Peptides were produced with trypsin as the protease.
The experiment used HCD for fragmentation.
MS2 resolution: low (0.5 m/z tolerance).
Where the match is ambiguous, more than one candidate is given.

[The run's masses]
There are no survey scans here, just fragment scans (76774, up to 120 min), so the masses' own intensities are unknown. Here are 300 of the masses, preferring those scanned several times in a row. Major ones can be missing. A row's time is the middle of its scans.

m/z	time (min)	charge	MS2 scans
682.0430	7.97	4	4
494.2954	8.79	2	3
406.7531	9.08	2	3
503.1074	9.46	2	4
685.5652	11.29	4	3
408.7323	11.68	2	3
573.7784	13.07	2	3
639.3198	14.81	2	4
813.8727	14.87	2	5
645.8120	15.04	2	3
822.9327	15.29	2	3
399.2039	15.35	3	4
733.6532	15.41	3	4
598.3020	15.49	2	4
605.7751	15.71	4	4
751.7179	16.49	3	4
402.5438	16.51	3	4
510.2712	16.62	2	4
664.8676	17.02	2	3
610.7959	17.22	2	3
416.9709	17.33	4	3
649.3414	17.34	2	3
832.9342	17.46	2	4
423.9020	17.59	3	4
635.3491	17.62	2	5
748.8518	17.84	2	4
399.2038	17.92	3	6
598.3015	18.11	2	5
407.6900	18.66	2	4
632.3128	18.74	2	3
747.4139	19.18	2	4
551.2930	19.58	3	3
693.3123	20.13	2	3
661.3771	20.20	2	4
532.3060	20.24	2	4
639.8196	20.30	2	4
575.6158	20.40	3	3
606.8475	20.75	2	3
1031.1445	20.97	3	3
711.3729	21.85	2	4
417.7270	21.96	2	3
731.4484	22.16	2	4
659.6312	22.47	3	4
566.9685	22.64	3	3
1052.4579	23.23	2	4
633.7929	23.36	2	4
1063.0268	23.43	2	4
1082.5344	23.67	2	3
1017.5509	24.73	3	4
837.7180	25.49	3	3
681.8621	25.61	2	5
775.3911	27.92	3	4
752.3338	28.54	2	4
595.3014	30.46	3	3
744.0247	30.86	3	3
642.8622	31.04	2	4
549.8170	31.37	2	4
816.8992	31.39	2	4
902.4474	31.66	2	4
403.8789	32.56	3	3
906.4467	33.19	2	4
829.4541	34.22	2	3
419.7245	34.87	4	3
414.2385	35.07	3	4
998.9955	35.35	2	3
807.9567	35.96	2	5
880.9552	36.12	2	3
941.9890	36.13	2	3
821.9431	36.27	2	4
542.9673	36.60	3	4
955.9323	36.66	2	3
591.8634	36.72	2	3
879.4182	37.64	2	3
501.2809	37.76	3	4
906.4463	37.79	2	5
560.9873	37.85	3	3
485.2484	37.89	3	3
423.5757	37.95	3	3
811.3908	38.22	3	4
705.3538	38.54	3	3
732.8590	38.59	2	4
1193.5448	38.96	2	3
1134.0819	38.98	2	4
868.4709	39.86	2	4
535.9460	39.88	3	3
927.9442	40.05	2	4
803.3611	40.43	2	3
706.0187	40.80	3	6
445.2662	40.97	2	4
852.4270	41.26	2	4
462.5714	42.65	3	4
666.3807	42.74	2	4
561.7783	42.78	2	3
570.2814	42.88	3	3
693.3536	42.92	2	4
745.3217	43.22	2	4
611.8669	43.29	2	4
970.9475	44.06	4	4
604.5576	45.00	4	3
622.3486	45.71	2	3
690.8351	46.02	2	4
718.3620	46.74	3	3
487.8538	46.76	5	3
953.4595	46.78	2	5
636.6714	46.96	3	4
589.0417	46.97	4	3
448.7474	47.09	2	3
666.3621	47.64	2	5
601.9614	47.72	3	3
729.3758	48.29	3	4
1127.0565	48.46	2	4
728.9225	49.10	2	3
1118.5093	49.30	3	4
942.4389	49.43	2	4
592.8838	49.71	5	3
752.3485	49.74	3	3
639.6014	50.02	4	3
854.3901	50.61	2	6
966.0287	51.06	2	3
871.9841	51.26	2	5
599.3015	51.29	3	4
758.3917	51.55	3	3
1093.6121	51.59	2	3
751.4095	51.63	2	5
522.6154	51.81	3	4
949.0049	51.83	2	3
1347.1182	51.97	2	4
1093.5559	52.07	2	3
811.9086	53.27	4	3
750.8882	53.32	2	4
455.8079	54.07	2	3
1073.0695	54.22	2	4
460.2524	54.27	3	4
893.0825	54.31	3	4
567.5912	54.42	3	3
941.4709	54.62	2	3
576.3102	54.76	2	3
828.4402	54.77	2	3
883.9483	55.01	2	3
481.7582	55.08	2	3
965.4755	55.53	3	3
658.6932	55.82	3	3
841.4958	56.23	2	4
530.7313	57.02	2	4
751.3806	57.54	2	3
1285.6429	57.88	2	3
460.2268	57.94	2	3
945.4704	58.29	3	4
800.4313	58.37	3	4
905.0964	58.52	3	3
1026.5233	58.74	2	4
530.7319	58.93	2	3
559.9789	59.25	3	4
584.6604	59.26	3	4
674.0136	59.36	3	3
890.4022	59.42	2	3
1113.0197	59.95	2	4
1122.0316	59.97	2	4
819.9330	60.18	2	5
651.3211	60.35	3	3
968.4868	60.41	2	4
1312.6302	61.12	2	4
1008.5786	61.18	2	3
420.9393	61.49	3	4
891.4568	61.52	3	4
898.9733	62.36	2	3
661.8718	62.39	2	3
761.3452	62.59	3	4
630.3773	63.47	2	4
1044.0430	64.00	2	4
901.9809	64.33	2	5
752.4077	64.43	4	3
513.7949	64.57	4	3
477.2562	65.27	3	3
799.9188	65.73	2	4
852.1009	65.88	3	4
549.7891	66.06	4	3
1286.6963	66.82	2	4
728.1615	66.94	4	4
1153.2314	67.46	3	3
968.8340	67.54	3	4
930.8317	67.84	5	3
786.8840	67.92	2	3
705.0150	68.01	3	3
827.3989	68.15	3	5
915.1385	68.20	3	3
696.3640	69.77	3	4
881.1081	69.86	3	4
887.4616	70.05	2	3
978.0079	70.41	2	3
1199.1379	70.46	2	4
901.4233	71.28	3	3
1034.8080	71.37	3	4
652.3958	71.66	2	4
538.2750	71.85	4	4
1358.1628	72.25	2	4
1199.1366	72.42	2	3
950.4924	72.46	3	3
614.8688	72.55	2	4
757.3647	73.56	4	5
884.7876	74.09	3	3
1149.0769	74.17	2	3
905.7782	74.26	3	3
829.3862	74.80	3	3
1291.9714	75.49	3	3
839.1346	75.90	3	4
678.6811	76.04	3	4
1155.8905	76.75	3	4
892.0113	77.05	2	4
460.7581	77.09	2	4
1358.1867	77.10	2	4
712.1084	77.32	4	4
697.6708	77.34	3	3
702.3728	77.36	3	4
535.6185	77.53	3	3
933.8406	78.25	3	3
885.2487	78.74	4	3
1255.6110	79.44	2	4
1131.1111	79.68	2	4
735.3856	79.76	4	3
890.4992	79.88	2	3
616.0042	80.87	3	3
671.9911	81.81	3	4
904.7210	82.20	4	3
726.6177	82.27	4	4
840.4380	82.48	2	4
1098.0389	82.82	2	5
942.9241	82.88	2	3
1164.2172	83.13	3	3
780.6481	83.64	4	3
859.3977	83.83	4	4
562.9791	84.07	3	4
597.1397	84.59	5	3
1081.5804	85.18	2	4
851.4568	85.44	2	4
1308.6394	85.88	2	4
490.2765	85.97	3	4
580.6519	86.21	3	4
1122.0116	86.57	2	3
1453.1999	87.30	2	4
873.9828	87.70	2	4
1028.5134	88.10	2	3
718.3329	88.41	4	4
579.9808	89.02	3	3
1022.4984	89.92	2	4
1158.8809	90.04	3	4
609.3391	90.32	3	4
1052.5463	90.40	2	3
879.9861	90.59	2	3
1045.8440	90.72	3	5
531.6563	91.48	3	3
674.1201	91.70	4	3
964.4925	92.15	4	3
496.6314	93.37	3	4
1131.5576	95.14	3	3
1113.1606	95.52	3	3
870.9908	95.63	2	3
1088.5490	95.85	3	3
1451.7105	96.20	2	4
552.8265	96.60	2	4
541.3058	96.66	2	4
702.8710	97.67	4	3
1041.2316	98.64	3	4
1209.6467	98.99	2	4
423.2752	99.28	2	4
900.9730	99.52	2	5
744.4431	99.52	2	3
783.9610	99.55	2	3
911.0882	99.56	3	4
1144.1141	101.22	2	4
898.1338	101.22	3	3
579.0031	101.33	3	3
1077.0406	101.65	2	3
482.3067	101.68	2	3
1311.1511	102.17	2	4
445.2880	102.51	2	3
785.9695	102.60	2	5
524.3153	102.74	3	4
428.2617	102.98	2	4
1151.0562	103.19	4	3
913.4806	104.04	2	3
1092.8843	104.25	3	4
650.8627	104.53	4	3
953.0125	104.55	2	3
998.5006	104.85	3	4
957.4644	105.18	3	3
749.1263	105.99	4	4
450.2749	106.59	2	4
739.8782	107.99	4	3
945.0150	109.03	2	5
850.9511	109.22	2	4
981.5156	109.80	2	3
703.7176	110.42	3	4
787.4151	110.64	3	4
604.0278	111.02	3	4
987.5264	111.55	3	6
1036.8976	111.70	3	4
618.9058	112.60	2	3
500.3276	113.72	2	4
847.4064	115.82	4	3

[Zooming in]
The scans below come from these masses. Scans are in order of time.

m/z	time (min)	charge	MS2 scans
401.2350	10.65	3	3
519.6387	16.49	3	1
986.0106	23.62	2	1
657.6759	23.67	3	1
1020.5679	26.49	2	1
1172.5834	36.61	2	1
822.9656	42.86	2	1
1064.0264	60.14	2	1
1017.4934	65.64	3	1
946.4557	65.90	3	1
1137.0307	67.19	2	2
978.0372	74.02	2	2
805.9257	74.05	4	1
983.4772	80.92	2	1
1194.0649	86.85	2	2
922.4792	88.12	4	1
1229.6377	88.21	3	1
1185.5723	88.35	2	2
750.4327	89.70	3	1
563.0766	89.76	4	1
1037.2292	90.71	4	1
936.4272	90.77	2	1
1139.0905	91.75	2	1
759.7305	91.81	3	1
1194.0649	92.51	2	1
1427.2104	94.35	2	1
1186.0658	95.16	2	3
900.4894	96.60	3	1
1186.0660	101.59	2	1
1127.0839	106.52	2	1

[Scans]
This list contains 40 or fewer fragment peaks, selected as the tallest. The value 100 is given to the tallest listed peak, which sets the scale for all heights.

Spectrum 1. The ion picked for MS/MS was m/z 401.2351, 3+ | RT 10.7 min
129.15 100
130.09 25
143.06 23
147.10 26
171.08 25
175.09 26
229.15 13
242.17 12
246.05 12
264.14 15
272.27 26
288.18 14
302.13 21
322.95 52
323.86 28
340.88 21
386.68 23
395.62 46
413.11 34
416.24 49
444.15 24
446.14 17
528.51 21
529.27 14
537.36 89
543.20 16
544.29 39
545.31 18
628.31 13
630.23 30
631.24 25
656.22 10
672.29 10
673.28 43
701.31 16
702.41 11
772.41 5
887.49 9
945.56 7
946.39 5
Putative peptide: QIVTTDLRQK
ID confidence: 80%
Fragment annotation:
129.15 100 y1-H2O
130.09 25 ?
143.06 23 ?
147.10 26 y1
171.08 25 ?
175.09 26 ?
229.15 13 ?
242.17 12 b2
246.05 12 ?
264.14 15 ?
272.27 26 b5++
288.18 14 y7+++
302.13 21 ?
322.95 52 ?
323.86 28 ?
340.88 21 ?
386.68 23 b7++
395.62 46 prec-H2O+++
413.11 34 y3-H2O
416.24 49 ?
444.15 24 ?
446.14 17 ?
528.51 21 b9++ or y9-H2O++
529.27 14 ?
537.36 89 y9++
543.20 16 b5
544.29 39 y4
545.31 18 y4 13C
628.31 13 ?
630.23 30 ?
631.24 25 ?
656.22 10 ?
672.29 10 ?
673.28 43 ?
701.31 16 ?
702.41 11 ?
772.41 5 ?
887.49 9 ?
945.56 7 ?
946.39 5 ?

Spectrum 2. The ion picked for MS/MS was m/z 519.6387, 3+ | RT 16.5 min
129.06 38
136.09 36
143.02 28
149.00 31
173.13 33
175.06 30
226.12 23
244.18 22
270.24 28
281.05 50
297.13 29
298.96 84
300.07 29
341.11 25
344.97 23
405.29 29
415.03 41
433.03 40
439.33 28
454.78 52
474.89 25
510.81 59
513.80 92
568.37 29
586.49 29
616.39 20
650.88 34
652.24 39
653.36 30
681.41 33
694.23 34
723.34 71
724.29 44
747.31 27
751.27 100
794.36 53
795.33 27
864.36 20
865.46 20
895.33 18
Putative peptide: LRNIAIIAHVDHGK
ID confidence: 90%
Fragment annotation:
129.06 38 y1-H2O
136.09 36 ?
143.02 28 ?
149.00 31 ?
173.13 33 ?
175.06 30 ?
226.12 23 ?
244.18 22 ?
270.24 28 b2
281.05 50 ?
297.13 29 ?
298.96 84 ?
300.07 29 ?
341.11 25 y3
344.97 23 ?
405.29 29 ?
415.03 41 ?
433.03 40 b8++
439.33 28 ?
454.78 52 ?
474.89 25 ?
510.81 59 ?
513.80 92 prec-H2O+++
568.37 29 b5
586.49 29 ?
616.39 20 ?
650.88 34 ?
652.24 39 ?
653.36 30 ?
681.41 33 b6
694.23 34 ?
723.34 71 ?
724.29 44 ?
747.31 27 ?
751.27 100 ?
794.36 53 b7
795.33 27 b7 13C
864.36 20 ?
865.46 20 b8
895.33 18 ?

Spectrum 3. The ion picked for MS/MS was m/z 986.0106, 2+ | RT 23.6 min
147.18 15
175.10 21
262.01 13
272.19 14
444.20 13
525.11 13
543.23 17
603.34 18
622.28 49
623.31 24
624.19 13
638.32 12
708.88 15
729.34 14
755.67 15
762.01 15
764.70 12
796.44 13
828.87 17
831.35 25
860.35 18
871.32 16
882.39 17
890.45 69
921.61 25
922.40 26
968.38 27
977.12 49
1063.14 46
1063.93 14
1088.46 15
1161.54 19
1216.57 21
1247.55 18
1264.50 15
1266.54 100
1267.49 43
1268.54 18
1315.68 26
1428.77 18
Putative peptide: EGQEVIVQIDKEERGNK
ID confidence: 99%
Fragment annotation:
147.18 15 y1
175.10 21 ?
262.01 13 ?
272.19 14 ?
444.20 13 b4
525.11 13 b5-H2O
543.23 17 b5
603.34 18 y5
622.28 49 ?
623.31 24 ?
624.19 13 ?
638.32 12 b6-H2O
708.88 15 ?
729.34 14 ?
755.67 15 ?
762.01 15 ?
764.70 12 y13++
796.44 13 ?
828.87 17 y14++
831.35 25 ?
860.35 18 y7
871.32 16 ?
882.39 17 ?
890.45 69 ?
921.61 25 y16++
922.40 26 ?
968.38 27 ?
977.12 49 prec-H2O++
1063.14 46 ?
1063.93 14 ?
1088.46 15 y9
1161.54 19 ?
1216.57 21 y10
1247.55 18 ?
1264.50 15 ?
1266.54 100 ?
1267.49 43 ?
1268.54 18 ?
1315.68 26 y11
1428.77 18 y12

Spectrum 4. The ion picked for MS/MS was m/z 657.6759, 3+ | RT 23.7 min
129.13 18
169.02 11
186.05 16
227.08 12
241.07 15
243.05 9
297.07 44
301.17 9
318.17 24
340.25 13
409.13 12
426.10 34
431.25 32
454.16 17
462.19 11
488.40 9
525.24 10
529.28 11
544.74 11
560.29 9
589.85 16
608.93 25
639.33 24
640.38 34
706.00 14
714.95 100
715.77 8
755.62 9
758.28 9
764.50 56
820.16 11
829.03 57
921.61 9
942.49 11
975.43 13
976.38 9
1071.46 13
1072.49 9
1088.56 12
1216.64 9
The same neutral mass as scan 3, at another charge and at about the same time. Shared peaks include scan 3's y9, y10, y13++, y14++ and y16++.
Putative peptide: EGQEVIVQIDKEERGNK
ID confidence: 99%
Fragment annotation:
129.13 18 y1-H2O
169.02 11 b2-H2O
186.05 16 ?
227.08 12 ?
241.07 15 ?
243.05 9 y2-H2O
297.07 44 b3-H2O
301.17 9 y3-NH3
318.17 24 y3
340.25 13 ?
409.13 12 ?
426.10 34 b4-H2O
431.25 32 ?
454.16 17 ?
462.19 11 ?
488.40 9 y8++
525.24 10 b5-H2O
529.28 11 ?
544.74 11 y9++
560.29 9 ?
589.85 16 ?
608.93 25 ?
639.33 24 b6-NH3
640.38 34 ?
706.00 14 y12-H2O++
714.95 100 y12++
715.77 8 ?
755.62 9 y13-H2O++ or b7
758.28 9 ?
764.50 56 y13++
820.16 11 y14-H2O++
829.03 57 y14++
921.61 9 y16++
942.49 11 ?
975.43 13 y8
976.38 9 y8 13C
1071.46 13 ?
1072.49 9 ?
1088.56 12 y9
1216.64 9 y10

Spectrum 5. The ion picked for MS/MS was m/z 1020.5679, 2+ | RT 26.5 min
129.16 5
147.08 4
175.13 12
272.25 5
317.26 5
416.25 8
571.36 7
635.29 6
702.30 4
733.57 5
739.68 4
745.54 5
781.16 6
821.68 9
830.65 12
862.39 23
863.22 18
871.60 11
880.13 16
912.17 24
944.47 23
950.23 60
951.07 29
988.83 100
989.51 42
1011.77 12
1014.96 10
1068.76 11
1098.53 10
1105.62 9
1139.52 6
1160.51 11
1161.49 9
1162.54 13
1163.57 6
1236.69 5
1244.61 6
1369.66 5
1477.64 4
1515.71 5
Putative peptide: AGIVHRLDKDTTGLM[Oxidation]VVAK
ID confidence: 99%
Fragment annotation:
129.16 5 ?
147.08 4 y1
175.13 12 ?
272.25 5 ?
317.26 5 y3
416.25 8 y4
571.36 7 ?
635.29 6 ?
702.30 4 ?
733.57 5 y7
739.68 4 b14++
745.54 5 ?
781.16 6 ?
821.68 9 ?
830.65 12 ?
862.39 23 b8
863.22 18 ?
871.60 11 ?
880.13 16 ?
912.17 24 b17++
944.47 23 ?
950.23 60 ?
951.07 29 ?
988.83 100 ?
989.51 42 ?
1011.77 12 prec-H2O++
1014.96 10 ?
1068.76 11 ?
1098.53 10 ?
1105.62 9 b10
1139.52 6 ?
1160.51 11 y11-H2O
1161.49 9 y11-H2O 13C
1162.54 13 ?
1163.57 6 ?
1236.69 5 ?
1244.61 6 ?
1369.66 5 ?
1477.64 4 b14
1515.71 5 ?

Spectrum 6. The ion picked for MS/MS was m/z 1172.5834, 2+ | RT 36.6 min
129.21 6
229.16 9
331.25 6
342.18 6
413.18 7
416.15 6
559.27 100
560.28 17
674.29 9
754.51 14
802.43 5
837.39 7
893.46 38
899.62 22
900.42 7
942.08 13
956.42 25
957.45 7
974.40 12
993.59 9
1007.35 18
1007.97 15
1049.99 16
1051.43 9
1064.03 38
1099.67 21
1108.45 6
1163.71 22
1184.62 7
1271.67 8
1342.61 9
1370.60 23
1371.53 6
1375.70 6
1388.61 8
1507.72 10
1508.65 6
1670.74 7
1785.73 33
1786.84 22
Putative peptide: IETGVRQGDEVSVHYDPMIAK
ID confidence: 99%
Fragment annotation:
129.21 6 ?
229.16 9 ?
331.25 6 y3
342.18 6 ?
413.18 7 ?
416.15 6 ?
559.27 100 y5
560.28 17 y5 13C
674.29 9 y6
754.51 14 b14++
802.43 5 ?
837.39 7 y7
893.46 38 b16++
899.62 22 ?
900.42 7 ?
942.08 13 b17++
956.42 25 b9
957.45 7 ?
974.40 12 y8
993.59 9 ?
1007.35 18 b18++
1007.97 15 ?
1049.99 16 ?
1051.43 9 y19++
1064.03 38 b19++
1099.67 21 b20++
1108.45 6 ?
1163.71 22 prec-H2O++
1184.62 7 b11
1271.67 8 b12
1342.61 9 a13
1370.60 23 b13
1371.53 6 ?
1375.70 6 ?
1388.61 8 y12
1507.72 10 b14
1508.65 6 b14 13C
1670.74 7 ?
1785.73 33 b16
1786.84 22 b16 13C

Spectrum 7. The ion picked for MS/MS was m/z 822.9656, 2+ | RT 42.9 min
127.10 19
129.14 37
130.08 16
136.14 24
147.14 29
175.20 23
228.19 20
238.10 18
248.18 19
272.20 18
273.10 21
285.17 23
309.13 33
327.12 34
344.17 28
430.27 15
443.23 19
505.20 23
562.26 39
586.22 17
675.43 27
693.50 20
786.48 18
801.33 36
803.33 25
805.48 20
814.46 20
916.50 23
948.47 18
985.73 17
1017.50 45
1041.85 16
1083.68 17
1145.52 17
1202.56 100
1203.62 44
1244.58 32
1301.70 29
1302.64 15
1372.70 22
Putative peptide: K[Carbamyl]TAVGQTIQIGSGITK
ID confidence: 85%
Fragment annotation:
127.10 19 ?
129.14 37 y1-H2O
130.08 16 ?
136.14 24 ?
147.14 29 y1
175.20 23 ?
228.19 20 ?
238.10 18 ?
248.18 19 y2
272.20 18 ?
273.10 21 b2
285.17 23 ?
309.13 33 ?
327.12 34 b3-NH3
344.17 28 b3
430.27 15 ?
443.23 19 b4
505.20 23 y5
562.26 39 y6
586.22 17 ?
675.43 27 y7
693.50 20 ?
786.48 18 y8-NH3
801.33 36 ?
803.33 25 y8
805.48 20 ?
814.46 20 ?
916.50 23 y9
948.47 18 ?
985.73 17 ?
1017.50 45 y10
1041.85 16 ?
1083.68 17 b10
1145.52 17 y11
1202.56 100 y12
1203.62 44 y12 13C
1244.58 32 ?
1301.70 29 y13
1302.64 15 y13 13C
1372.70 22 y14

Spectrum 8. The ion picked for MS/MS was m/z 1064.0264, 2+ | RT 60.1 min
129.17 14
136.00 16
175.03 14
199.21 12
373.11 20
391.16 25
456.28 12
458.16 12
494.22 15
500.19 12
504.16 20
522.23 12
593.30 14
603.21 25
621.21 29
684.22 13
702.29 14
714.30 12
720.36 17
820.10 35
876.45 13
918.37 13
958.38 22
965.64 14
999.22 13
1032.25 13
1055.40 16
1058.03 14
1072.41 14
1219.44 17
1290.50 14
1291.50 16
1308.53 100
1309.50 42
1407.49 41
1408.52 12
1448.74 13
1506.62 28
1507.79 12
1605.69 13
Putative peptide: GYTSLVVVPVGHHSVEDFNA
ID confidence: 90%
Fragment annotation:
129.17 14 ?
136.00 16 imm. Y
175.03 14 ?
199.21 12 ?
373.11 20 ?
391.16 25 b4-H2O
456.28 12 ?
458.16 12 ?
494.22 15 a5
500.19 12 ?
504.16 20 b5-H2O
522.23 12 b5
593.30 14 a6
603.21 25 b6-H2O
621.21 29 b6
684.22 13 ?
702.29 14 b7-H2O
714.30 12 ?
720.36 17 b7
820.10 35 ?
876.45 13 ?
918.37 13 y8
958.38 22 ?
965.64 14 ?
999.22 13 ?
1032.25 13 ?
1055.40 16 y9
1058.03 14 ?
1072.41 14 b11
1219.44 17 ?
1290.50 14 y12-H2O
1291.50 16 y12-NH3
1308.53 100 y12
1309.50 42 y12 13C
1407.49 41 y13
1408.52 12 y13 13C
1448.74 13 ?
1506.62 28 y14
1507.79 12 y14 13C
1605.69 13 y15

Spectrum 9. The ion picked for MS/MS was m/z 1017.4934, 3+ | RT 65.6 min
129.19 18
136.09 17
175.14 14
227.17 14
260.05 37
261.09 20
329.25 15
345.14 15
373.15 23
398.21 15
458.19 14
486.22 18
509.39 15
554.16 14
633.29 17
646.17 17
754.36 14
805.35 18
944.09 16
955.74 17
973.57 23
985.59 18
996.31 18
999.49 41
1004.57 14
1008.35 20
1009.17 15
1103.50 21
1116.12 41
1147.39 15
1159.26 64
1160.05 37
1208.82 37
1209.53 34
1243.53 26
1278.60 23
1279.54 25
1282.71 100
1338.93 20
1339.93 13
Putative peptide: SGDLLFVSGQ[Deamidated]VGSREDGTPEPDFQQQVR via the M+1 peak
ID confidence: 65%
Next best: SGDLLFVSGQVGSREDGTPEPDFQQQVR via the M+2 peak (prob. 20%)
The extra dalton could be deamidation or an isotope peak.
Fragment annotation (best match):
129.19 18 ?
136.09 17 ?
175.14 14 y1
227.17 14 ?
260.05 37 b3
261.09 20 ?
329.25 15 ?
345.14 15 a4
373.15 23 b4
398.21 15 ?
458.19 14 a5
486.22 18 b5
509.39 15 y8++
554.16 14 ?
633.29 17 b6
646.17 17 ?
754.36 14 ?
805.35 18 y6
944.09 16 ?
955.74 17 ?
973.57 23 y17++
985.59 18 ?
996.31 18 ?
999.49 41 y8-H2O
1004.57 14 ?
1008.35 20 ?
1009.17 15 ?
1103.50 21 ?
1116.12 41 y20++
1147.39 15 ?
1159.26 64 y21++
1160.05 37 ?
1208.82 37 y22++
1209.53 34 ?
1243.53 26 y10
1278.60 23 ?
1279.54 25 ?
1282.71 100 y23++
1338.93 20 y24++
1339.93 13 ?

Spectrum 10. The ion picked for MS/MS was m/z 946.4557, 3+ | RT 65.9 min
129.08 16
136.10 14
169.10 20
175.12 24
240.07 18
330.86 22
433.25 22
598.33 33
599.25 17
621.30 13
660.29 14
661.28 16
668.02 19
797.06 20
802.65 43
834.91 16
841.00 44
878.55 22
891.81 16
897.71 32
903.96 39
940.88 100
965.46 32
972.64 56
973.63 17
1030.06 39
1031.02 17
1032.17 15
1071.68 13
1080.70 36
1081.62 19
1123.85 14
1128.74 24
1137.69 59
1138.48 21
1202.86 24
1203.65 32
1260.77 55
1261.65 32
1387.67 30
Putative peptide: FGIDMNTDHTLEEVGKQFDVTRER
ID confidence: 99%
Fragment annotation:
129.08 16 ?
136.10 14 ?
169.10 20 ?
175.12 24 y1
240.07 18 ?
330.86 22 y5++
433.25 22 b4
598.33 33 ?
599.25 17 ?
621.30 13 ?
660.29 14 y5
661.28 16 b6-NH3
668.02 19 y11++
797.06 20 y13++
802.65 43 ?
834.91 16 ?
841.00 44 y21+++
878.55 22 y22+++
891.81 16 ?
897.71 32 y23+++
903.96 39 y15++
940.88 100 prec-H2O+++
965.46 32 ?
972.64 56 y16++
973.63 17 ?
1030.06 39 y17++
1031.02 17 ?
1032.17 15 ?
1071.68 13 y18-H2O++
1080.70 36 y18++
1081.62 19 ?
1123.85 14 ?
1128.74 24 y19-H2O++
1137.69 59 y19++
1138.48 21 ?
1202.86 24 y20++
1203.65 32 ?
1260.77 55 y21++
1261.65 32 ?
1387.67 30 ?

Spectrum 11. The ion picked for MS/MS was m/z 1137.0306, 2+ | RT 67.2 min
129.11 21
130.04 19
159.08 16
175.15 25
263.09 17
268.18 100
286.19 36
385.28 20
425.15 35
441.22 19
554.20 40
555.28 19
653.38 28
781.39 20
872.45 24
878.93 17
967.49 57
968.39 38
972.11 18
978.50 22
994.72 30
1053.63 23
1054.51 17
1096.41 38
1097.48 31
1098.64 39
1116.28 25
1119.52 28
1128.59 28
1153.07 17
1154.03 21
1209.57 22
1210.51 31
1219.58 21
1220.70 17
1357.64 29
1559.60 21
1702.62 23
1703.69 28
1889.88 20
Putative peptide: ATIVNAGSSDFLEGEQ[Deamidated]VEYSR
ID confidence: 50%
Next best: ATIVN[Deamidated]AGSSDFLEGEQVEYSR (prob. 30%)
The doubt is over which residue is modified.
Fragment annotation (best match):
129.11 21 ?
130.04 19 ?
159.08 16 ?
175.15 25 y1
263.09 17 ?
268.18 100 b3-H2O
286.19 36 b3
385.28 20 b4
425.15 35 y3
441.22 19 ?
554.20 40 y4
555.28 19 y4 13C
653.38 28 y5
781.39 20 ?
872.45 24 ?
878.93 17 y16-H2O++
967.49 57 ?
968.39 38 ?
972.11 18 ?
978.50 22 ?
994.72 30 y18++
1053.63 23 ?
1054.51 17 ?
1096.41 38 ?
1097.48 31 y9
1098.64 39 ?
1116.28 25 ?
1119.52 28 ?
1128.59 28 ?
1153.07 17 ?
1154.03 21 ?
1209.57 22 ?
1210.51 31 y10
1219.58 21 ?
1220.70 17 ?
1357.64 29 y11
1559.60 21 y13
1702.62 23 ?
1703.69 28 y15
1889.88 20 ?

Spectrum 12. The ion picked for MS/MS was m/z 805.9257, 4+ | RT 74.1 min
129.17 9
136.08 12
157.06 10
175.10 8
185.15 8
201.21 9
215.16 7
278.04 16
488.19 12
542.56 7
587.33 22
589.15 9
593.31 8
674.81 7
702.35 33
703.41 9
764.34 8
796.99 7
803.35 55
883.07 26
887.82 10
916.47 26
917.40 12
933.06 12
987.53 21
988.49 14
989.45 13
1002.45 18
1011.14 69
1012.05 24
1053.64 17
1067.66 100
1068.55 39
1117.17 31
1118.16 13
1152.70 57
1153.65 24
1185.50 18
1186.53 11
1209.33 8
Putative peptide: EAIYRQLDQTTQRFNVGLVAITDVQNAR via the M+1 peak
ID confidence: 85%
Fragment annotation:
129.17 9 ?
136.08 12 imm. Y
157.06 10 y1-H2O
175.10 8 y1
185.15 8 ?
201.21 9 b2
215.16 7 ?
278.04 16 ?
488.19 12 y4
542.56 7 ?
587.33 22 y5
589.15 9 ?
593.31 8 ?
674.81 7 ?
702.35 33 y6
703.41 9 y6 13C
764.34 8 ?
796.99 7 ?
803.35 55 y7
883.07 26 ?
887.82 10 ?
916.47 26 y8
917.40 12 y8 13C
933.06 12 b15++
987.53 21 y9
988.49 14 y9 13C
989.45 13 ?
1002.45 18 b17-NH3++ or b17-H2O++
1011.14 69 b17++
1012.05 24 ?
1053.64 17 ?
1067.66 100 b18++
1068.55 39 ?
1117.17 31 b19++
1118.16 13 ?
1152.70 57 b20++
1153.65 24 ?
1185.50 18 ?
1186.53 11 ?
1209.33 8 b21++

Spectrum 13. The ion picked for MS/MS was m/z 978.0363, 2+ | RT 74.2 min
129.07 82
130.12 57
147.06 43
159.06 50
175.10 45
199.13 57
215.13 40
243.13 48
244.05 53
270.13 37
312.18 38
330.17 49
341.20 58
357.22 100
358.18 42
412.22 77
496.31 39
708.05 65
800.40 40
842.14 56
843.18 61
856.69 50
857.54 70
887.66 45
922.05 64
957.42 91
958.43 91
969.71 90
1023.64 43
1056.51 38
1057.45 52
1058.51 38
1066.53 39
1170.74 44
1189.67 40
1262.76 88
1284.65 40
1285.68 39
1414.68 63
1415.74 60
Putative peptide: LESLVEDLVN[Deamidated]RSIEPLK
ID confidence: 80%
Next best: LESLVEDLVNR[Deamidated]SIEPLK (prob. 10%)
The doubt is over which residue is modified.
Fragment annotation (best match):
129.07 82 y1-H2O
130.12 57 ?
147.06 43 y1
159.06 50 ?
175.10 45 ?
199.13 57 ?
215.13 40 a2
243.13 48 b2
244.05 53 ?
270.13 37 ?
312.18 38 b3-H2O
330.17 49 b3
341.20 58 ?
357.22 100 y3
358.18 42 ?
412.22 77 ?
496.31 39 ?
708.05 65 ?
800.40 40 ?
842.14 56 ?
843.18 61 ?
856.69 50 ?
857.54 70 ?
887.66 45 ?
922.05 64 ?
957.42 91 y8
958.43 91 ?
969.71 90 ?
1023.64 43 ?
1056.51 38 y9
1057.45 52 ?
1058.51 38 ?
1066.53 39 ?
1170.74 44 ?
1189.67 40 ?
1262.76 88 ?
1284.65 40 y11
1285.68 39 y11 13C
1414.68 63 ?
1415.74 60 ?

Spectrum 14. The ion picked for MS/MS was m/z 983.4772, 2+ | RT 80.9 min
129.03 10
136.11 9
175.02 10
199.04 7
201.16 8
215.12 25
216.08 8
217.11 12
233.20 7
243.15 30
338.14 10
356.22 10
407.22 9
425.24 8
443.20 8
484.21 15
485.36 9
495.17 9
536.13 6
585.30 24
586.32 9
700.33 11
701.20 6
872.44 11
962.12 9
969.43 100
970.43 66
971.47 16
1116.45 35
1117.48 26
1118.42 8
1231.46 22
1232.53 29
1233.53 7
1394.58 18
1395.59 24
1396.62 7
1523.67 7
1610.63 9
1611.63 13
Putative peptide: ELLSQ[Deamidated]YDFPGDDTPIVR
ID confidence: 90%
Fragment annotation:
129.03 10 ?
136.11 9 imm. Y
175.02 10 y1
199.04 7 ?
201.16 8 ?
215.12 25 a2
216.08 8 ?
217.11 12 ?
233.20 7 ?
243.15 30 b2
338.14 10 b3-H2O
356.22 10 b3
407.22 9 ?
425.24 8 b4-H2O
443.20 8 b4
484.21 15 y4
485.36 9 ?
495.17 9 ?
536.13 6 ?
585.30 24 y5
586.32 9 y5 13C
700.33 11 y6
701.20 6 y6 13C
872.44 11 y8
962.12 9 ?
969.43 100 y9
970.43 66 y9 13C
971.47 16 ?
1116.45 35 y10
1117.48 26 y10 13C
1118.42 8 ?
1231.46 22 y11
1232.53 29 ?
1233.53 7 ?
1394.58 18 y12
1395.59 24 ?
1396.62 7 ?
1523.67 7 y13
1610.63 9 y14
1611.63 13 ?

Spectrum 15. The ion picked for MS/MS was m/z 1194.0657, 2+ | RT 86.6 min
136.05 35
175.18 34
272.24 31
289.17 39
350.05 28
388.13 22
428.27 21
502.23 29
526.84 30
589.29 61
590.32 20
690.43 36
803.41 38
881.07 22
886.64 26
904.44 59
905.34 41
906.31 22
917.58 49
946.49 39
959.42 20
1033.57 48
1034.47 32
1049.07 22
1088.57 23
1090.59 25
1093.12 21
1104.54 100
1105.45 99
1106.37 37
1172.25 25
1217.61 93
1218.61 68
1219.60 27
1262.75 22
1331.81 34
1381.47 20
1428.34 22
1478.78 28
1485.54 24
Putative peptide: YEGFGPN[Deamidated]GSM[Oxidation]IIAETLTSNVNR
ID confidence: 65%
Fragment annotation:
136.05 35 ?
175.18 34 y1
272.24 31 ?
289.17 39 y2
350.05 28 b3
388.13 22 y3
428.27 21 ?
502.23 29 y4
526.84 30 ?
589.29 61 y5
590.32 20 y5 13C
690.43 36 y6
803.41 38 y7
881.07 22 ?
886.64 26 ?
904.44 59 y8
905.34 41 y8 13C
906.31 22 ?
917.58 49 y17++
946.49 39 ?
959.42 20 ?
1033.57 48 y9
1034.47 32 y9 13C
1049.07 22 ?
1088.57 23 ?
1090.59 25 ?
1093.12 21 ?
1104.54 100 y10
1105.45 99 ?
1106.37 37 ?
1172.25 25 ?
1217.61 93 y11
1218.61 68 y11 13C
1219.60 27 ?
1262.75 22 ?
1331.81 34 ?
1381.47 20 ?
1428.34 22 ?
1478.78 28 ?
1485.54 24 ?

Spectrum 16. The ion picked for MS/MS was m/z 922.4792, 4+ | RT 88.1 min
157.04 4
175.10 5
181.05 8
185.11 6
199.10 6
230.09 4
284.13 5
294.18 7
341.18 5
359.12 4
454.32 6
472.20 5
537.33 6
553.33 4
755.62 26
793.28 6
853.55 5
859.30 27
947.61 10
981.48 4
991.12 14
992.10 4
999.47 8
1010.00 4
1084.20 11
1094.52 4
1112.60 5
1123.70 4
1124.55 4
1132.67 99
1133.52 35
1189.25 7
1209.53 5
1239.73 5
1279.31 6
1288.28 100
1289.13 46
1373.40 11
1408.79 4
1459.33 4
Putative peptide: IASSIVAQTAGIPTLPWSGSGLRVDWQENDFSKR
ID confidence: 99%
Fragment annotation:
157.04 4 ?
175.10 5 y1
181.05 8 ?
185.11 6 b2
199.10 6 ?
230.09 4 ?
284.13 5 ?
294.18 7 ?
341.18 5 b4-H2O
359.12 4 b4
454.32 6 b5-H2O
472.20 5 b5
537.33 6 y4
553.33 4 b6-H2O
755.62 26 y19+++
793.28 6 ?
853.55 5 ?
859.30 27 y22+++
947.61 10 y16++
981.48 4 b11-H2O
991.12 14 y17++
992.10 4 ?
999.47 8 b11
1010.00 4 ?
1084.20 11 y18++
1094.52 4 b12-H2O
1112.60 5 b12
1123.70 4 ?
1124.55 4 ?
1132.67 99 y19++ or b23++
1133.52 35 ?
1189.25 7 y20++
1209.53 5 y9
1239.73 5 ?
1279.31 6 y22-H2O++
1288.28 100 y22++
1289.13 46 ?
1373.40 11 y24++
1408.79 4 y25++
1459.33 4 y26++

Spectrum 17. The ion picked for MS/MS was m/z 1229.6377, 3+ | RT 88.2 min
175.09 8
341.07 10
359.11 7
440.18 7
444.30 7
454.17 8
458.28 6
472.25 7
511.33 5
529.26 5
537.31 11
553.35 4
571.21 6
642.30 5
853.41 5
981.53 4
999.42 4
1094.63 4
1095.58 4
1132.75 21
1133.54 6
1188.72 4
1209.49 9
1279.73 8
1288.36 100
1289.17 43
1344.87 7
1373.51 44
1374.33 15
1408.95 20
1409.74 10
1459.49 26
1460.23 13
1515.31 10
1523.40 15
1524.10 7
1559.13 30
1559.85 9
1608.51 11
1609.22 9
Same neutral mass as scan 16, at another charge and at about the same time. The peaks in common include scan 16's b11, y1, y4, y9, y22++, y24++, y25++ and y26++.
Putative peptide: IASSIVAQTAGIPTLPWSGSGLRVDWQENDFSKR
ID confidence: 90%
Fragment annotation:
175.09 8 y1
341.07 10 b4-H2O
359.11 7 b4
440.18 7 ?
444.30 7 a5
454.17 8 b5-H2O
458.28 6 ?
472.25 7 b5
511.33 5 ?
529.26 5 ?
537.31 11 y4
553.35 4 b6-H2O
571.21 6 b6
642.30 5 b7
853.41 5 b9-H2O
981.53 4 b11-H2O
999.42 4 b11
1094.63 4 b12-H2O
1095.58 4 ?
1132.75 21 b23++ or y19++
1133.54 6 ?
1188.72 4 ?
1209.49 9 y9
1279.73 8 ?
1288.36 100 y22++
1289.17 43 ?
1344.87 7 y23++
1373.51 44 y24++
1374.33 15 ?
1408.95 20 y25++
1409.74 10 ?
1459.49 26 y26++
1460.23 13 ?
1515.31 10 ?
1523.40 15 y27++
1524.10 7 ?
1559.13 30 y28++
1559.85 9 ?
1608.51 11 y29++
1609.22 9 ?

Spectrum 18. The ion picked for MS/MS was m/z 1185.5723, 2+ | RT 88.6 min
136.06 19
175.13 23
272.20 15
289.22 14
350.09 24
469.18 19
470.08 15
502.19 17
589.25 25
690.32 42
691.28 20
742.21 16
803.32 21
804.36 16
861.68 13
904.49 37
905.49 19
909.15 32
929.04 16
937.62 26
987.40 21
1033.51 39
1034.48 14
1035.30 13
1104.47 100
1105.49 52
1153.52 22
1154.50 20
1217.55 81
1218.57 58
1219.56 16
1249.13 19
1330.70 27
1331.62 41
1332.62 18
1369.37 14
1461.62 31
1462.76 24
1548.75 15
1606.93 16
Putative peptide: YEGFGPNGSMIIAETLTSNVNR
ID confidence: 99%
Fragment annotation:
136.06 19 ?
175.13 23 y1
272.20 15 y2-NH3
289.22 14 y2
350.09 24 b3
469.18 19 a4
470.08 15 ?
502.19 17 y4
589.25 25 y5
690.32 42 y6
691.28 20 y6 13C
742.21 16 ?
803.32 21 y7
804.36 16 ?
861.68 13 ?
904.49 37 y8
905.49 19 y8 13C
909.15 32 y17++ or b9
929.04 16 ?
937.62 26 y18++
987.40 21 ?
1033.51 39 y9
1034.48 14 y9 13C
1035.30 13 ?
1104.47 100 y10
1105.49 52 y10 13C
1153.52 22 b11
1154.50 20 b11 13C
1217.55 81 y11
1218.57 58 y11 13C
1219.56 16 ?
1249.13 19 ?
1330.70 27 y12
1331.62 41 ?
1332.62 18 ?
1369.37 14 ?
1461.62 31 y13
1462.76 24 y13 13C
1548.75 15 y14
1606.93 16 ?

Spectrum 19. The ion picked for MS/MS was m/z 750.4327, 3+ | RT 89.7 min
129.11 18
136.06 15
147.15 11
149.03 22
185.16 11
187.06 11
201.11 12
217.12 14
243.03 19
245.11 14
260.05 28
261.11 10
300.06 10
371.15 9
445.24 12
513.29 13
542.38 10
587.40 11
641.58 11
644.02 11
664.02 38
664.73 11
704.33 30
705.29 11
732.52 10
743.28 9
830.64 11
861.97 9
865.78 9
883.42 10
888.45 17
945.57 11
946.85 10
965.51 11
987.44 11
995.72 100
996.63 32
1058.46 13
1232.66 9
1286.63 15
Putative peptide: MQPGITLRDLVHAIPLYAIK
ID confidence: 90%
Fragment annotation:
129.11 18 y1-H2O
136.06 15 imm. Y
147.15 11 y1
149.03 22 ?
185.16 11 ?
187.06 11 ?
201.11 12 ?
217.12 14 ?
243.03 19 b2-NH3 or y2-NH3
245.11 14 ?
260.05 28 b2 or y2
261.11 10 ?
300.06 10 ?
371.15 9 b7++
445.24 12 ?
513.29 13 y9++
542.38 10 ?
587.40 11 ?
641.58 11 ?
644.02 11 ?
664.02 38 y18+++ or b18+++
664.73 11 ?
704.33 30 y6
705.29 11 y6 13C
732.52 10 ?
743.28 9 ?
830.64 11 ?
861.97 9 y15++
865.78 9 ?
883.42 10 ?
888.45 17 y8
945.57 11 ?
946.85 10 y17++
965.51 11 ?
987.44 11 ?
995.72 100 y18++ or b18++
996.63 32 ?
1058.46 13 ?
1232.66 9 ?
1286.63 15 ?

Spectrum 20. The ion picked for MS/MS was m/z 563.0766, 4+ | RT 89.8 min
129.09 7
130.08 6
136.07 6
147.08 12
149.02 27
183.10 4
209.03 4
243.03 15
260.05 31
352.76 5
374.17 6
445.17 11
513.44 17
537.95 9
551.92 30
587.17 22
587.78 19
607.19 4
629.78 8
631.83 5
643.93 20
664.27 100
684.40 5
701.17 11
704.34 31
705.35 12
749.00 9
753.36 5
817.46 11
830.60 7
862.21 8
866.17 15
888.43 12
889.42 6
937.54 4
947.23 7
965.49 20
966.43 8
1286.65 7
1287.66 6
The same neutral mass as scan 19, at another charge and at about the same time. The peaks in common include that scan's y1, y6, y8, y9++, y15++ and y17++.
Putative peptide: MQPGITLRDLVHAIPLYAIK
ID confidence: 99%
Fragment annotation:
129.09 7 y1-H2O
130.08 6 ?
136.07 6 imm. Y
147.08 12 y1
149.02 27 ?
183.10 4 ?
209.03 4 ?
243.03 15 b2-NH3 or y2-NH3
260.05 31 b2 or y2
352.76 5 y6++
374.17 6 ?
445.17 11 y8++
513.44 17 y9++
537.95 9 ?
551.92 30 ?
587.17 22 ?
587.78 19 ?
607.19 4 ?
629.78 8 ?
631.83 5 y17+++
643.93 20 ?
664.27 100 y18+++ or b18+++
684.40 5 ?
701.17 11 ?
704.34 31 y6
705.35 12 y6 13C
749.00 9 ?
753.36 5 ?
817.46 11 y7
830.60 7 ?
862.21 8 y15++
866.17 15 ?
888.43 12 y8
889.42 6 y8 13C
937.54 4 ?
947.23 7 y17++
965.49 20 ?
966.43 8 ?
1286.65 7 ?
1287.66 6 ?

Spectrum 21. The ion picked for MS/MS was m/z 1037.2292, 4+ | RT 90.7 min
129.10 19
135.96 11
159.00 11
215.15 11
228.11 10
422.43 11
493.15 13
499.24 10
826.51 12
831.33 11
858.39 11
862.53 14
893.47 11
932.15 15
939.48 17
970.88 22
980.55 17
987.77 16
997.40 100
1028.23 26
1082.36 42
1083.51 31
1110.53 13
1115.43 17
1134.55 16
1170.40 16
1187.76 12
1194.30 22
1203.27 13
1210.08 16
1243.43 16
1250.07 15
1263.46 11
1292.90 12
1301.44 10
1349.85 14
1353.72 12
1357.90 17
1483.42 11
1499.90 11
Putative peptide: IGEVHDGAATM[Oxidation]DWMEQEQERGITITSAATTAFWSGMAK via the M+3 peak
ID confidence: 40%
Next best: IGEVHDGAATMDWM[Oxidation]EQEQERGITITSAATTAFWSGMAK via the M+3 peak (prob. 35%); IGEVHDGAATMDW[Oxidation]MEQEQERGITITSAATTAFWSGMAK via the M+3 peak (prob. 5%)
The doubt is over which residue is modified.
Fragment annotation (best match):
129.10 19 y1-H2O
135.96 11 ?
159.00 11 imm. W
215.15 11 ?
228.11 10 ?
422.43 11 ?
493.15 13 y5
499.24 10 ?
826.51 12 y7
831.33 11 ?
858.39 11 ?
862.53 14 ?
893.47 11 ?
932.15 15 ?
939.48 17 b25+++
970.88 22 ?
980.55 17 y9-H2O
987.77 16 ?
997.40 100 ?
1028.23 26 ?
1082.36 42 y10-NH3
1083.51 31 y10-NH3 13C
1110.53 13 ?
1115.43 17 ?
1134.55 16 ?
1170.40 16 y11
1187.76 12 ?
1194.30 22 b21++
1203.27 13 y33+++
1210.08 16 ?
1243.43 16 ?
1250.07 15 ?
1263.46 11 ?
1292.90 12 ?
1301.44 10 b23++
1349.85 14 ?
1353.72 12 ?
1357.90 17 b24++
1483.42 11 ?
1499.90 11 ?

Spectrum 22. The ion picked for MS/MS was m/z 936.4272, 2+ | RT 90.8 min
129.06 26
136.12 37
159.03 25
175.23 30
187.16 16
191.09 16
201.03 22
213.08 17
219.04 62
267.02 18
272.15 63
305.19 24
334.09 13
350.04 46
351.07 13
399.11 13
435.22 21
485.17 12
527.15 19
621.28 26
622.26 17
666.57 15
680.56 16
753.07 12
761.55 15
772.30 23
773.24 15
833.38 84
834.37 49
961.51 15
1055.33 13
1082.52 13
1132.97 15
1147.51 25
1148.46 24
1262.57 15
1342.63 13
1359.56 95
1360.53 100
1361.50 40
Putative peptide: FAMYPDWQPDADFIR
ID confidence: 99%
Fragment annotation:
129.06 26 ?
136.12 37 imm. Y
159.03 25 imm. W
175.23 30 y1
187.16 16 ?
191.09 16 a2
201.03 22 b2-H2O
213.08 17 ?
219.04 62 b2
267.02 18 ?
272.15 63 ?
305.19 24 ?
334.09 13 ?
350.04 46 b3
351.07 13 b3 13C
399.11 13 ?
435.22 21 y3
485.17 12 a4
527.15 19 ?
621.28 26 y5
622.26 17 ?
666.57 15 ?
680.56 16 y11++
753.07 12 ?
761.55 15 ?
772.30 23 ?
773.24 15 ?
833.38 84 y7
834.37 49 y7 13C
961.51 15 y8
1055.33 13 ?
1082.52 13 ?
1132.97 15 ?
1147.51 25 y9
1148.46 24 ?
1262.57 15 y10
1342.63 13 y11-NH3
1359.56 95 y11
1360.53 100 y11 13C
1361.50 40 ?

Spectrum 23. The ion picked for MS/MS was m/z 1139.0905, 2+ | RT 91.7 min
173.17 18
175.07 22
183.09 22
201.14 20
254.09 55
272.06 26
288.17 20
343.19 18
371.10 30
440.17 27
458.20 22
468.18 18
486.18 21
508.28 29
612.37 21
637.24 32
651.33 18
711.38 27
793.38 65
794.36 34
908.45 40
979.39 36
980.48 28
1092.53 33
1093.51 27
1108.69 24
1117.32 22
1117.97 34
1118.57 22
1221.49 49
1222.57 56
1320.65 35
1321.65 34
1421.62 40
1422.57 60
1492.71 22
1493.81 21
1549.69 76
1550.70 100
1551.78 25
Putative peptide: VTAVDAK[Carbamyl]GATVELADGVEGYLR
ID confidence: 90%
Fragment annotation:
173.17 18 a2
175.07 22 y1
183.09 22 b2-H2O
201.14 20 b2
254.09 55 b3-H2O
272.06 26 b3
288.17 20 y2
343.19 18 a4
371.10 30 b4
440.17 27 ?
458.20 22 a5
468.18 18 b5-H2O
486.18 21 b5
508.28 29 y4
612.37 21 ?
637.24 32 y5
651.33 18 ?
711.38 27 y13++ or b7-NH3
793.38 65 y7
794.36 34 y7 13C
908.45 40 y8
979.39 36 y9
980.48 28 y9 13C
1092.53 33 y10
1093.51 27 y10 13C
1108.69 24 ?
1117.32 22 ?
1117.97 34 ?
1118.57 22 ?
1221.49 49 y11
1222.57 56 ?
1320.65 35 y12
1321.65 34 y12 13C
1421.62 40 y13
1422.57 60 ?
1492.71 22 y14
1493.81 21 y14 13C
1549.69 76 y15
1550.70 100 ?
1551.78 25 ?

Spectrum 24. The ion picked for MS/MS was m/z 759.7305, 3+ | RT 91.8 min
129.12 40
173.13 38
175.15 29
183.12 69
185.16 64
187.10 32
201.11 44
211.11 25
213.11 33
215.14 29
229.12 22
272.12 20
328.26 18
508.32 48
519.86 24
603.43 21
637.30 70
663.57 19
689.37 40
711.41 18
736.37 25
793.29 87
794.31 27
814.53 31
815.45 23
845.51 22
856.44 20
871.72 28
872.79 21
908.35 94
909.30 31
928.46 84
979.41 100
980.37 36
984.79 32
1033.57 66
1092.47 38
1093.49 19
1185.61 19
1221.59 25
Same neutral mass as scan 23, in a different charge state and at about the same time. The peaks in common include that scan's y1, y4, y5, y7, y8, y9, y10 and y11.
Putative peptide: VTAVDAK[Carbamyl]GATVELADGVEGYLR
ID confidence: 85%
Fragment annotation:
129.12 40 ?
173.13 38 a2
175.15 29 y1
183.12 69 b2-H2O
185.16 64 ?
187.10 32 ?
201.11 44 b2
211.11 25 ?
213.11 33 ?
215.14 29 ?
229.12 22 ?
272.12 20 b3
328.26 18 ?
508.32 48 y4
519.86 24 b11-H2O++
603.43 21 ?
637.30 70 y5
663.57 19 ?
689.37 40 ?
711.41 18 y13++ or b7-NH3
736.37 25 y6
793.29 87 y7
794.31 27 y7 13C
814.53 31 ?
815.45 23 ?
845.51 22 ?
856.44 20 b9
871.72 28 ?
872.79 21 ?
908.35 94 y8
909.30 31 y8 13C
928.46 84 ?
979.41 100 y9
980.37 36 y9 13C
984.79 32 ?
1033.57 66 ?
1092.47 38 y10
1093.49 19 y10 13C
1185.61 19 b12
1221.59 25 y11

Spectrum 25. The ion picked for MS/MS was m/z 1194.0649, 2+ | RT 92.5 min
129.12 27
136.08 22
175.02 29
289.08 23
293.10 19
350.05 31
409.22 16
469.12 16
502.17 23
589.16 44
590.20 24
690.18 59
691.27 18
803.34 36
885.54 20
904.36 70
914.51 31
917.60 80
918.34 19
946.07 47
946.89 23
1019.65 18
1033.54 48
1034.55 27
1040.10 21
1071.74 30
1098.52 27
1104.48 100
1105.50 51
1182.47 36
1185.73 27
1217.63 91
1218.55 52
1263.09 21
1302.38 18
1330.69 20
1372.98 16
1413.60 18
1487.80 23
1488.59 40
Compared with scan 18, this peptide measures about 16.99 Da heavier. The peaks in common include that scan's y5, y6, y7, y8, y9, y10, y11 and y12. Moved by the same mass, divided by the ion's charge: that scan's y18++ to 946.07.
Putative peptide: YEGFGPN[Deamidated]GSM[Oxidation]IIAETLTSNVNR
ID confidence: 98%
Fragment annotation:
129.12 27 ?
136.08 22 ?
175.02 29 y1
289.08 23 y2
293.10 19 b2
350.05 31 b3
409.22 16 ?
469.12 16 a4
502.17 23 y4
589.16 44 y5
590.20 24 ?
690.18 59 y6
691.27 18 y6 13C
803.34 36 y7
885.54 20 ?
904.36 70 y8
914.51 31 ?
917.60 80 y17++
918.34 19 ?
946.07 47 y18++
946.89 23 ?
1019.65 18 y19++
1033.54 48 y9
1034.55 27 y9 13C
1040.10 21 ?
1071.74 30 ?
1098.52 27 ?
1104.48 100 y10
1105.50 51 y10 13C
1182.47 36 ?
1185.73 27 prec-NH3++
1217.63 91 y11
1218.55 52 y11 13C
1263.09 21 ?
1302.38 18 ?
1330.69 20 y12
1372.98 16 ?
1413.60 18 ?
1487.80 23 ?
1488.59 40 ?

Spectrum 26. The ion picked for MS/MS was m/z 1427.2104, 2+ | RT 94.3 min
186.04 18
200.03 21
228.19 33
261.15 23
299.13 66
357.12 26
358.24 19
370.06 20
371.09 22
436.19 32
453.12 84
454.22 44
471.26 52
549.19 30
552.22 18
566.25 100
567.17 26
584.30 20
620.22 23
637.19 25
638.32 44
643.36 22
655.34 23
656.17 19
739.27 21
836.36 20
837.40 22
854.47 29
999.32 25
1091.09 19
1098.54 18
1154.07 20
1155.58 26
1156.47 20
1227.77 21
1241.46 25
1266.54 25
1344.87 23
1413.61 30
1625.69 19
Putative peptide: NALATIAQAQEESLGDNKPADDLLNLE
ID confidence: 90%
Fragment annotation:
186.04 18 b2
200.03 21 ?
228.19 33 ?
261.15 23 y2
299.13 66 b3
357.12 26 y3-H2O
358.24 19 ?
370.06 20 b4
371.09 22 ?
436.19 32 ?
453.12 84 b5-H2O
454.22 44 ?
471.26 52 b5
549.19 30 ?
552.22 18 ?
566.25 100 b6-H2O
567.17 26 b6-H2O 13C
584.30 20 b6
620.22 23 ?
637.19 25 b7-H2O
638.32 44 b7-NH3
643.36 22 ?
655.34 23 b7
656.17 19 ?
739.27 21 ?
836.36 20 b9-H2O
837.40 22 b9-NH3
854.47 29 b9
999.32 25 y9
1091.09 19 y20-H2O++
1098.54 18 ?
1154.07 20 ?
1155.58 26 ?
1156.47 20 ?
1227.77 21 ?
1241.46 25 y11
1266.54 25 ?
1344.87 23 ?
1413.61 30 y13
1625.69 19 ?

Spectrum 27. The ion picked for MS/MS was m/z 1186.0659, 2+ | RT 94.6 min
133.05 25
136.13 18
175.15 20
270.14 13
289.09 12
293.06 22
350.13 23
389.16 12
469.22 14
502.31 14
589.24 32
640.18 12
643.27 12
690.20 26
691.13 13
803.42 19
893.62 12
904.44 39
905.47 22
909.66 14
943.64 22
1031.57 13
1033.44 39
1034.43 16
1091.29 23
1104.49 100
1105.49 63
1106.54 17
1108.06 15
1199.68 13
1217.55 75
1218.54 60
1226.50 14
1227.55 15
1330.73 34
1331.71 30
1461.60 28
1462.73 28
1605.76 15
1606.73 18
Relative to scan 18, this peptide measures about 0.99 Da heavier. The peaks in common include scan 18's y6, y7, y8, y9, y10, y11, y12 and y13.
Putative peptide: YEGFGPN[Deamidated]GSMIIAETLTSNVNR
ID confidence: 90%
Fragment annotation:
133.05 25 ?
136.13 18 ?
175.15 20 y1
270.14 13 ?
289.09 12 y2
293.06 22 b2
350.13 23 b3
389.16 12 ?
469.22 14 a4
502.31 14 y4
589.24 32 y5
640.18 12 ?
643.27 12 ?
690.20 26 y6
691.13 13 y6 13C
803.42 19 y7
893.62 12 ?
904.44 39 y8
905.47 22 y8 13C
909.66 14 y17++
943.64 22 ?
1031.57 13 ?
1033.44 39 y9
1034.43 16 y9 13C
1091.29 23 ?
1104.49 100 y10
1105.49 63 y10 13C
1106.54 17 ?
1108.06 15 ?
1199.68 13 y11-H2O
1217.55 75 y11
1218.54 60 y11 13C
1226.50 14 ?
1227.55 15 ?
1330.73 34 y12
1331.71 30 y12 13C
1461.60 28 y13
1462.73 28 y13 13C
1605.76 15 y15
1606.73 18 y15 13C

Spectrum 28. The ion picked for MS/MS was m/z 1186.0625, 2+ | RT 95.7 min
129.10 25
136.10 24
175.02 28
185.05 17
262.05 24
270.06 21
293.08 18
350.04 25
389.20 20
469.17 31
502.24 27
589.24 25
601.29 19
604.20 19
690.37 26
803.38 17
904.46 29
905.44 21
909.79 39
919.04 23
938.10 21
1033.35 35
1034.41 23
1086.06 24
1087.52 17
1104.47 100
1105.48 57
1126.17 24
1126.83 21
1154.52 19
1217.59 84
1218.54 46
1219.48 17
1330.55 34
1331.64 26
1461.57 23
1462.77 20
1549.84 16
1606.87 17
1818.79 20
The same precursor as scan 27. Shared peaks include that scan's y7, y8, y9, y10, y11, y12, y13 and y17++.
Putative peptide: YEGFGPN[Deamidated]GSMIIAETLTSNVNR
ID confidence: 90%
Fragment annotation:
129.10 25 ?
136.10 24 ?
175.02 28 y1
185.05 17 ?
262.05 24 ?
270.06 21 ?
293.08 18 b2
350.04 25 b3
389.20 20 ?
469.17 31 a4
502.24 27 y4
589.24 25 y5
601.29 19 ?
604.20 19 ?
690.37 26 y6
803.38 17 y7
904.46 29 y8
905.44 21 y8 13C
909.79 39 y17++
919.04 23 ?
938.10 21 y18++
1033.35 35 y9
1034.41 23 y9 13C
1086.06 24 ?
1087.52 17 y10-NH3
1104.47 100 y10
1105.48 57 y10 13C
1126.17 24 ?
1126.83 21 ?
1154.52 19 b11
1217.59 84 y11
1218.54 46 y11 13C
1219.48 17 ?
1330.55 34 y12
1331.64 26 y12 13C
1461.57 23 y13
1462.77 20 ?
1549.84 16 ?
1606.87 17 ?
1818.79 20 ?

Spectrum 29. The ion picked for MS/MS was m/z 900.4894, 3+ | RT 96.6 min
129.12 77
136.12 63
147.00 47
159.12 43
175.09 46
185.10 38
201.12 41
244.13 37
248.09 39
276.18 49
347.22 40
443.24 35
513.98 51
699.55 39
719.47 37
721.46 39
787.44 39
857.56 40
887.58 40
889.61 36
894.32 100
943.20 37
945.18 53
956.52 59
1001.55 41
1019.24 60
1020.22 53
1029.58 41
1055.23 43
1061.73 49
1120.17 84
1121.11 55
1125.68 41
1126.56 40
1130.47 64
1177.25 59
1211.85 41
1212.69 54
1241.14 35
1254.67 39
Putative peptide: QFALSNPERVVVDIEDVNLNSVLK via the M+1 peak
ID confidence: 75%
Fragment annotation:
129.12 77 y1-H2O
136.12 63 ?
147.00 47 y1
159.12 43 ?
175.09 46 ?
185.10 38 ?
201.12 41 ?
244.13 37 ?
248.09 39 a2
276.18 49 b2
347.22 40 b3
443.24 35 ?
513.98 51 ?
699.55 39 ?
719.47 37 ?
721.46 39 ?
787.44 39 y7
857.56 40 y23+++
887.58 40 b8
889.61 36 ?
894.32 100 prec-H2O+++
943.20 37 ?
945.18 53 ?
956.52 59 b17++
1001.55 41 y9
1019.24 60 ?
1020.22 53 ?
1029.58 41 ?
1055.23 43 ?
1061.73 49 ?
1120.17 84 y20++
1121.11 55 ?
1125.68 41 ?
1126.56 40 ?
1130.47 64 y10
1177.25 59 ?
1211.85 41 ?
1212.69 54 ?
1241.14 35 ?
1254.67 39 ?

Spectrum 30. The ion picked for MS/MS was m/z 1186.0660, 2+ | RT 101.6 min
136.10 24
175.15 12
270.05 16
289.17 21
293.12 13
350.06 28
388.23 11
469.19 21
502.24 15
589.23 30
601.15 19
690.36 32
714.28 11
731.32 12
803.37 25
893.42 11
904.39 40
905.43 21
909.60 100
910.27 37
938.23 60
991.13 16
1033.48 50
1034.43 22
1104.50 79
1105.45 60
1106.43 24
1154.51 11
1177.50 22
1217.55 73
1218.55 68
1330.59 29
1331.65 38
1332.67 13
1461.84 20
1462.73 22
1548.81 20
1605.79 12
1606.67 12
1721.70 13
Same precursor as scan 27, but 7 min later. The peaks in common include scan 27's y8, y9, y10, y11, y12, y13, y15 and y17++.
Putative peptide: YEGFGPN[Deamidated]GSMIIAETLTSNVNR
ID confidence: 98%
Fragment annotation:
136.10 24 ?
175.15 12 y1
270.05 16 ?
289.17 21 y2
293.12 13 b2
350.06 28 b3
388.23 11 y3
469.19 21 a4
502.24 15 y4
589.23 30 y5
601.15 19 ?
690.36 32 y6
714.28 11 ?
731.32 12 y13++
803.37 25 y7
893.42 11 ?
904.39 40 y8
905.43 21 y8 13C
909.60 100 y17++
910.27 37 b9
938.23 60 y18++
991.13 16 ?
1033.48 50 y9
1034.43 22 y9 13C
1104.50 79 y10
1105.45 60 y10 13C
1106.43 24 ?
1154.51 11 b11
1177.50 22 ?
1217.55 73 y11
1218.55 68 y11 13C
1330.59 29 y12
1331.65 38 ?
1332.67 13 ?
1461.84 20 y13
1462.73 22 y13 13C
1548.81 20 y14
1605.79 12 y15
1606.67 12 y15 13C
1721.70 13 ?

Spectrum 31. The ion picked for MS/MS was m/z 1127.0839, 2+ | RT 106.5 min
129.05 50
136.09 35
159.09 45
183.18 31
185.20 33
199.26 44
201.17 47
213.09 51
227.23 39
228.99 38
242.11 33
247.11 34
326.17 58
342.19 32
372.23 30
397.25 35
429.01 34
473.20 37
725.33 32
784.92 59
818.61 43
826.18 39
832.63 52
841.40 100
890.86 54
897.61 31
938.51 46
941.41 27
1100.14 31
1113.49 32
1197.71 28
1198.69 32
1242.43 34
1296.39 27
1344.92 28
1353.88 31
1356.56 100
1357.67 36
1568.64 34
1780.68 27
Putative peptide: GDQAEETILRENPDLVLLDI
ID confidence: 90%
Fragment annotation:
129.05 50 ?
136.09 35 ?
159.09 45 ?
183.18 31 ?
185.20 33 ?
199.26 44 ?
201.17 47 ?
213.09 51 ?
227.23 39 ?
228.99 38 ?
242.11 33 ?
247.11 34 y2
326.17 58 ?
342.19 32 ?
372.23 30 b4
397.25 35 ?
429.01 34 ?
473.20 37 y4
725.33 32 ?
784.92 59 b14++
818.61 43 ?
826.18 39 ?
832.63 52 ?
841.40 100 b15++
890.86 54 b16++
897.61 31 y8
938.51 46 ?
941.41 27 y16++
1100.14 31 ?
1113.49 32 b10
1197.71 28 ?
1198.69 32 ?
1242.43 34 b11
1296.39 27 ?
1344.92 28 ?
1353.88 31 ?
1356.56 100 b12
1357.67 36 b12 13C
1568.64 34 b14
1780.68 27 b16

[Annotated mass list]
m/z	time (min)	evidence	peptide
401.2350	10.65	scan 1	QIVTTDLRQK (uncertain)
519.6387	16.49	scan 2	LRNIAIIAHVDHGK
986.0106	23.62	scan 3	EGQEVIVQIDKEERGNK
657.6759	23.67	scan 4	EGQEVIVQIDKEERGNK
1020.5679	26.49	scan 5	AGIVHRLDKDTTGLM[Oxidation]VVAK
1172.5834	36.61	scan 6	IETGVRQGDEVSVHYDPMIAK
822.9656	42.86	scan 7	K[Carbamyl]TAVGQTIQIGSGITK
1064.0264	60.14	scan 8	GYTSLVVVPVGHHSVEDFNA
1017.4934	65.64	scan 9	SGDLLFVSGQ[Deamidated]VGSREDGTPEPDFQQQVR via the M+1 peak (uncertain)
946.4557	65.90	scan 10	FGIDMNTDHTLEEVGKQFDVTRER
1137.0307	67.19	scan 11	ATIVNAGSSDFLEGEQ[Deamidated]VEYSR (site uncertain)
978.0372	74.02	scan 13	LESLVEDLVN[Deamidated]RSIEPLK (site uncertain)
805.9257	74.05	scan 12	EAIYRQLDQTTQRFNVGLVAITDVQNAR via the M+1 peak
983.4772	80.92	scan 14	ELLSQ[Deamidated]YDFPGDDTPIVR
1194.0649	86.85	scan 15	YEGFGPN[Deamidated]GSM[Oxidation]IIAETLTSNVNR (uncertain)
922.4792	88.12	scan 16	IASSIVAQTAGIPTLPWSGSGLRVDWQENDFSKR
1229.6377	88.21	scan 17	IASSIVAQTAGIPTLPWSGSGLRVDWQENDFSKR
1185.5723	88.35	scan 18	YEGFGPNGSMIIAETLTSNVNR
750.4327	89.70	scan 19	MQPGITLRDLVHAIPLYAIK
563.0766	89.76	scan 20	MQPGITLRDLVHAIPLYAIK
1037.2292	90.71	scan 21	IGEVHDGAATM[Oxidation]DWMEQEQERGITITSAATTAFWSGMAK via the M+3 peak (only a guess)
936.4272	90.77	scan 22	FAMYPDWQPDADFIR
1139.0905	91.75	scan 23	VTAVDAK[Carbamyl]GATVELADGVEGYLR
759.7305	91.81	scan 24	VTAVDAK[Carbamyl]GATVELADGVEGYLR
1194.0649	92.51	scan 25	YEGFGPN[Deamidated]GSM[Oxidation]IIAETLTSNVNR
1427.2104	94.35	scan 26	NALATIAQAQEESLGDNKPADDLLNLE
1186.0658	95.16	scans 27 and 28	YEGFGPN[Deamidated]GSMIIAETLTSNVNR
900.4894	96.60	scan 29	QFALSNPERVVVDIEDVNLNSVLK via the M+1 peak (uncertain)
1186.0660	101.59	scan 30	YEGFGPN[Deamidated]GSMIIAETLTSNVNR
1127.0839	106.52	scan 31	GDQAEETILRENPDLVLLDI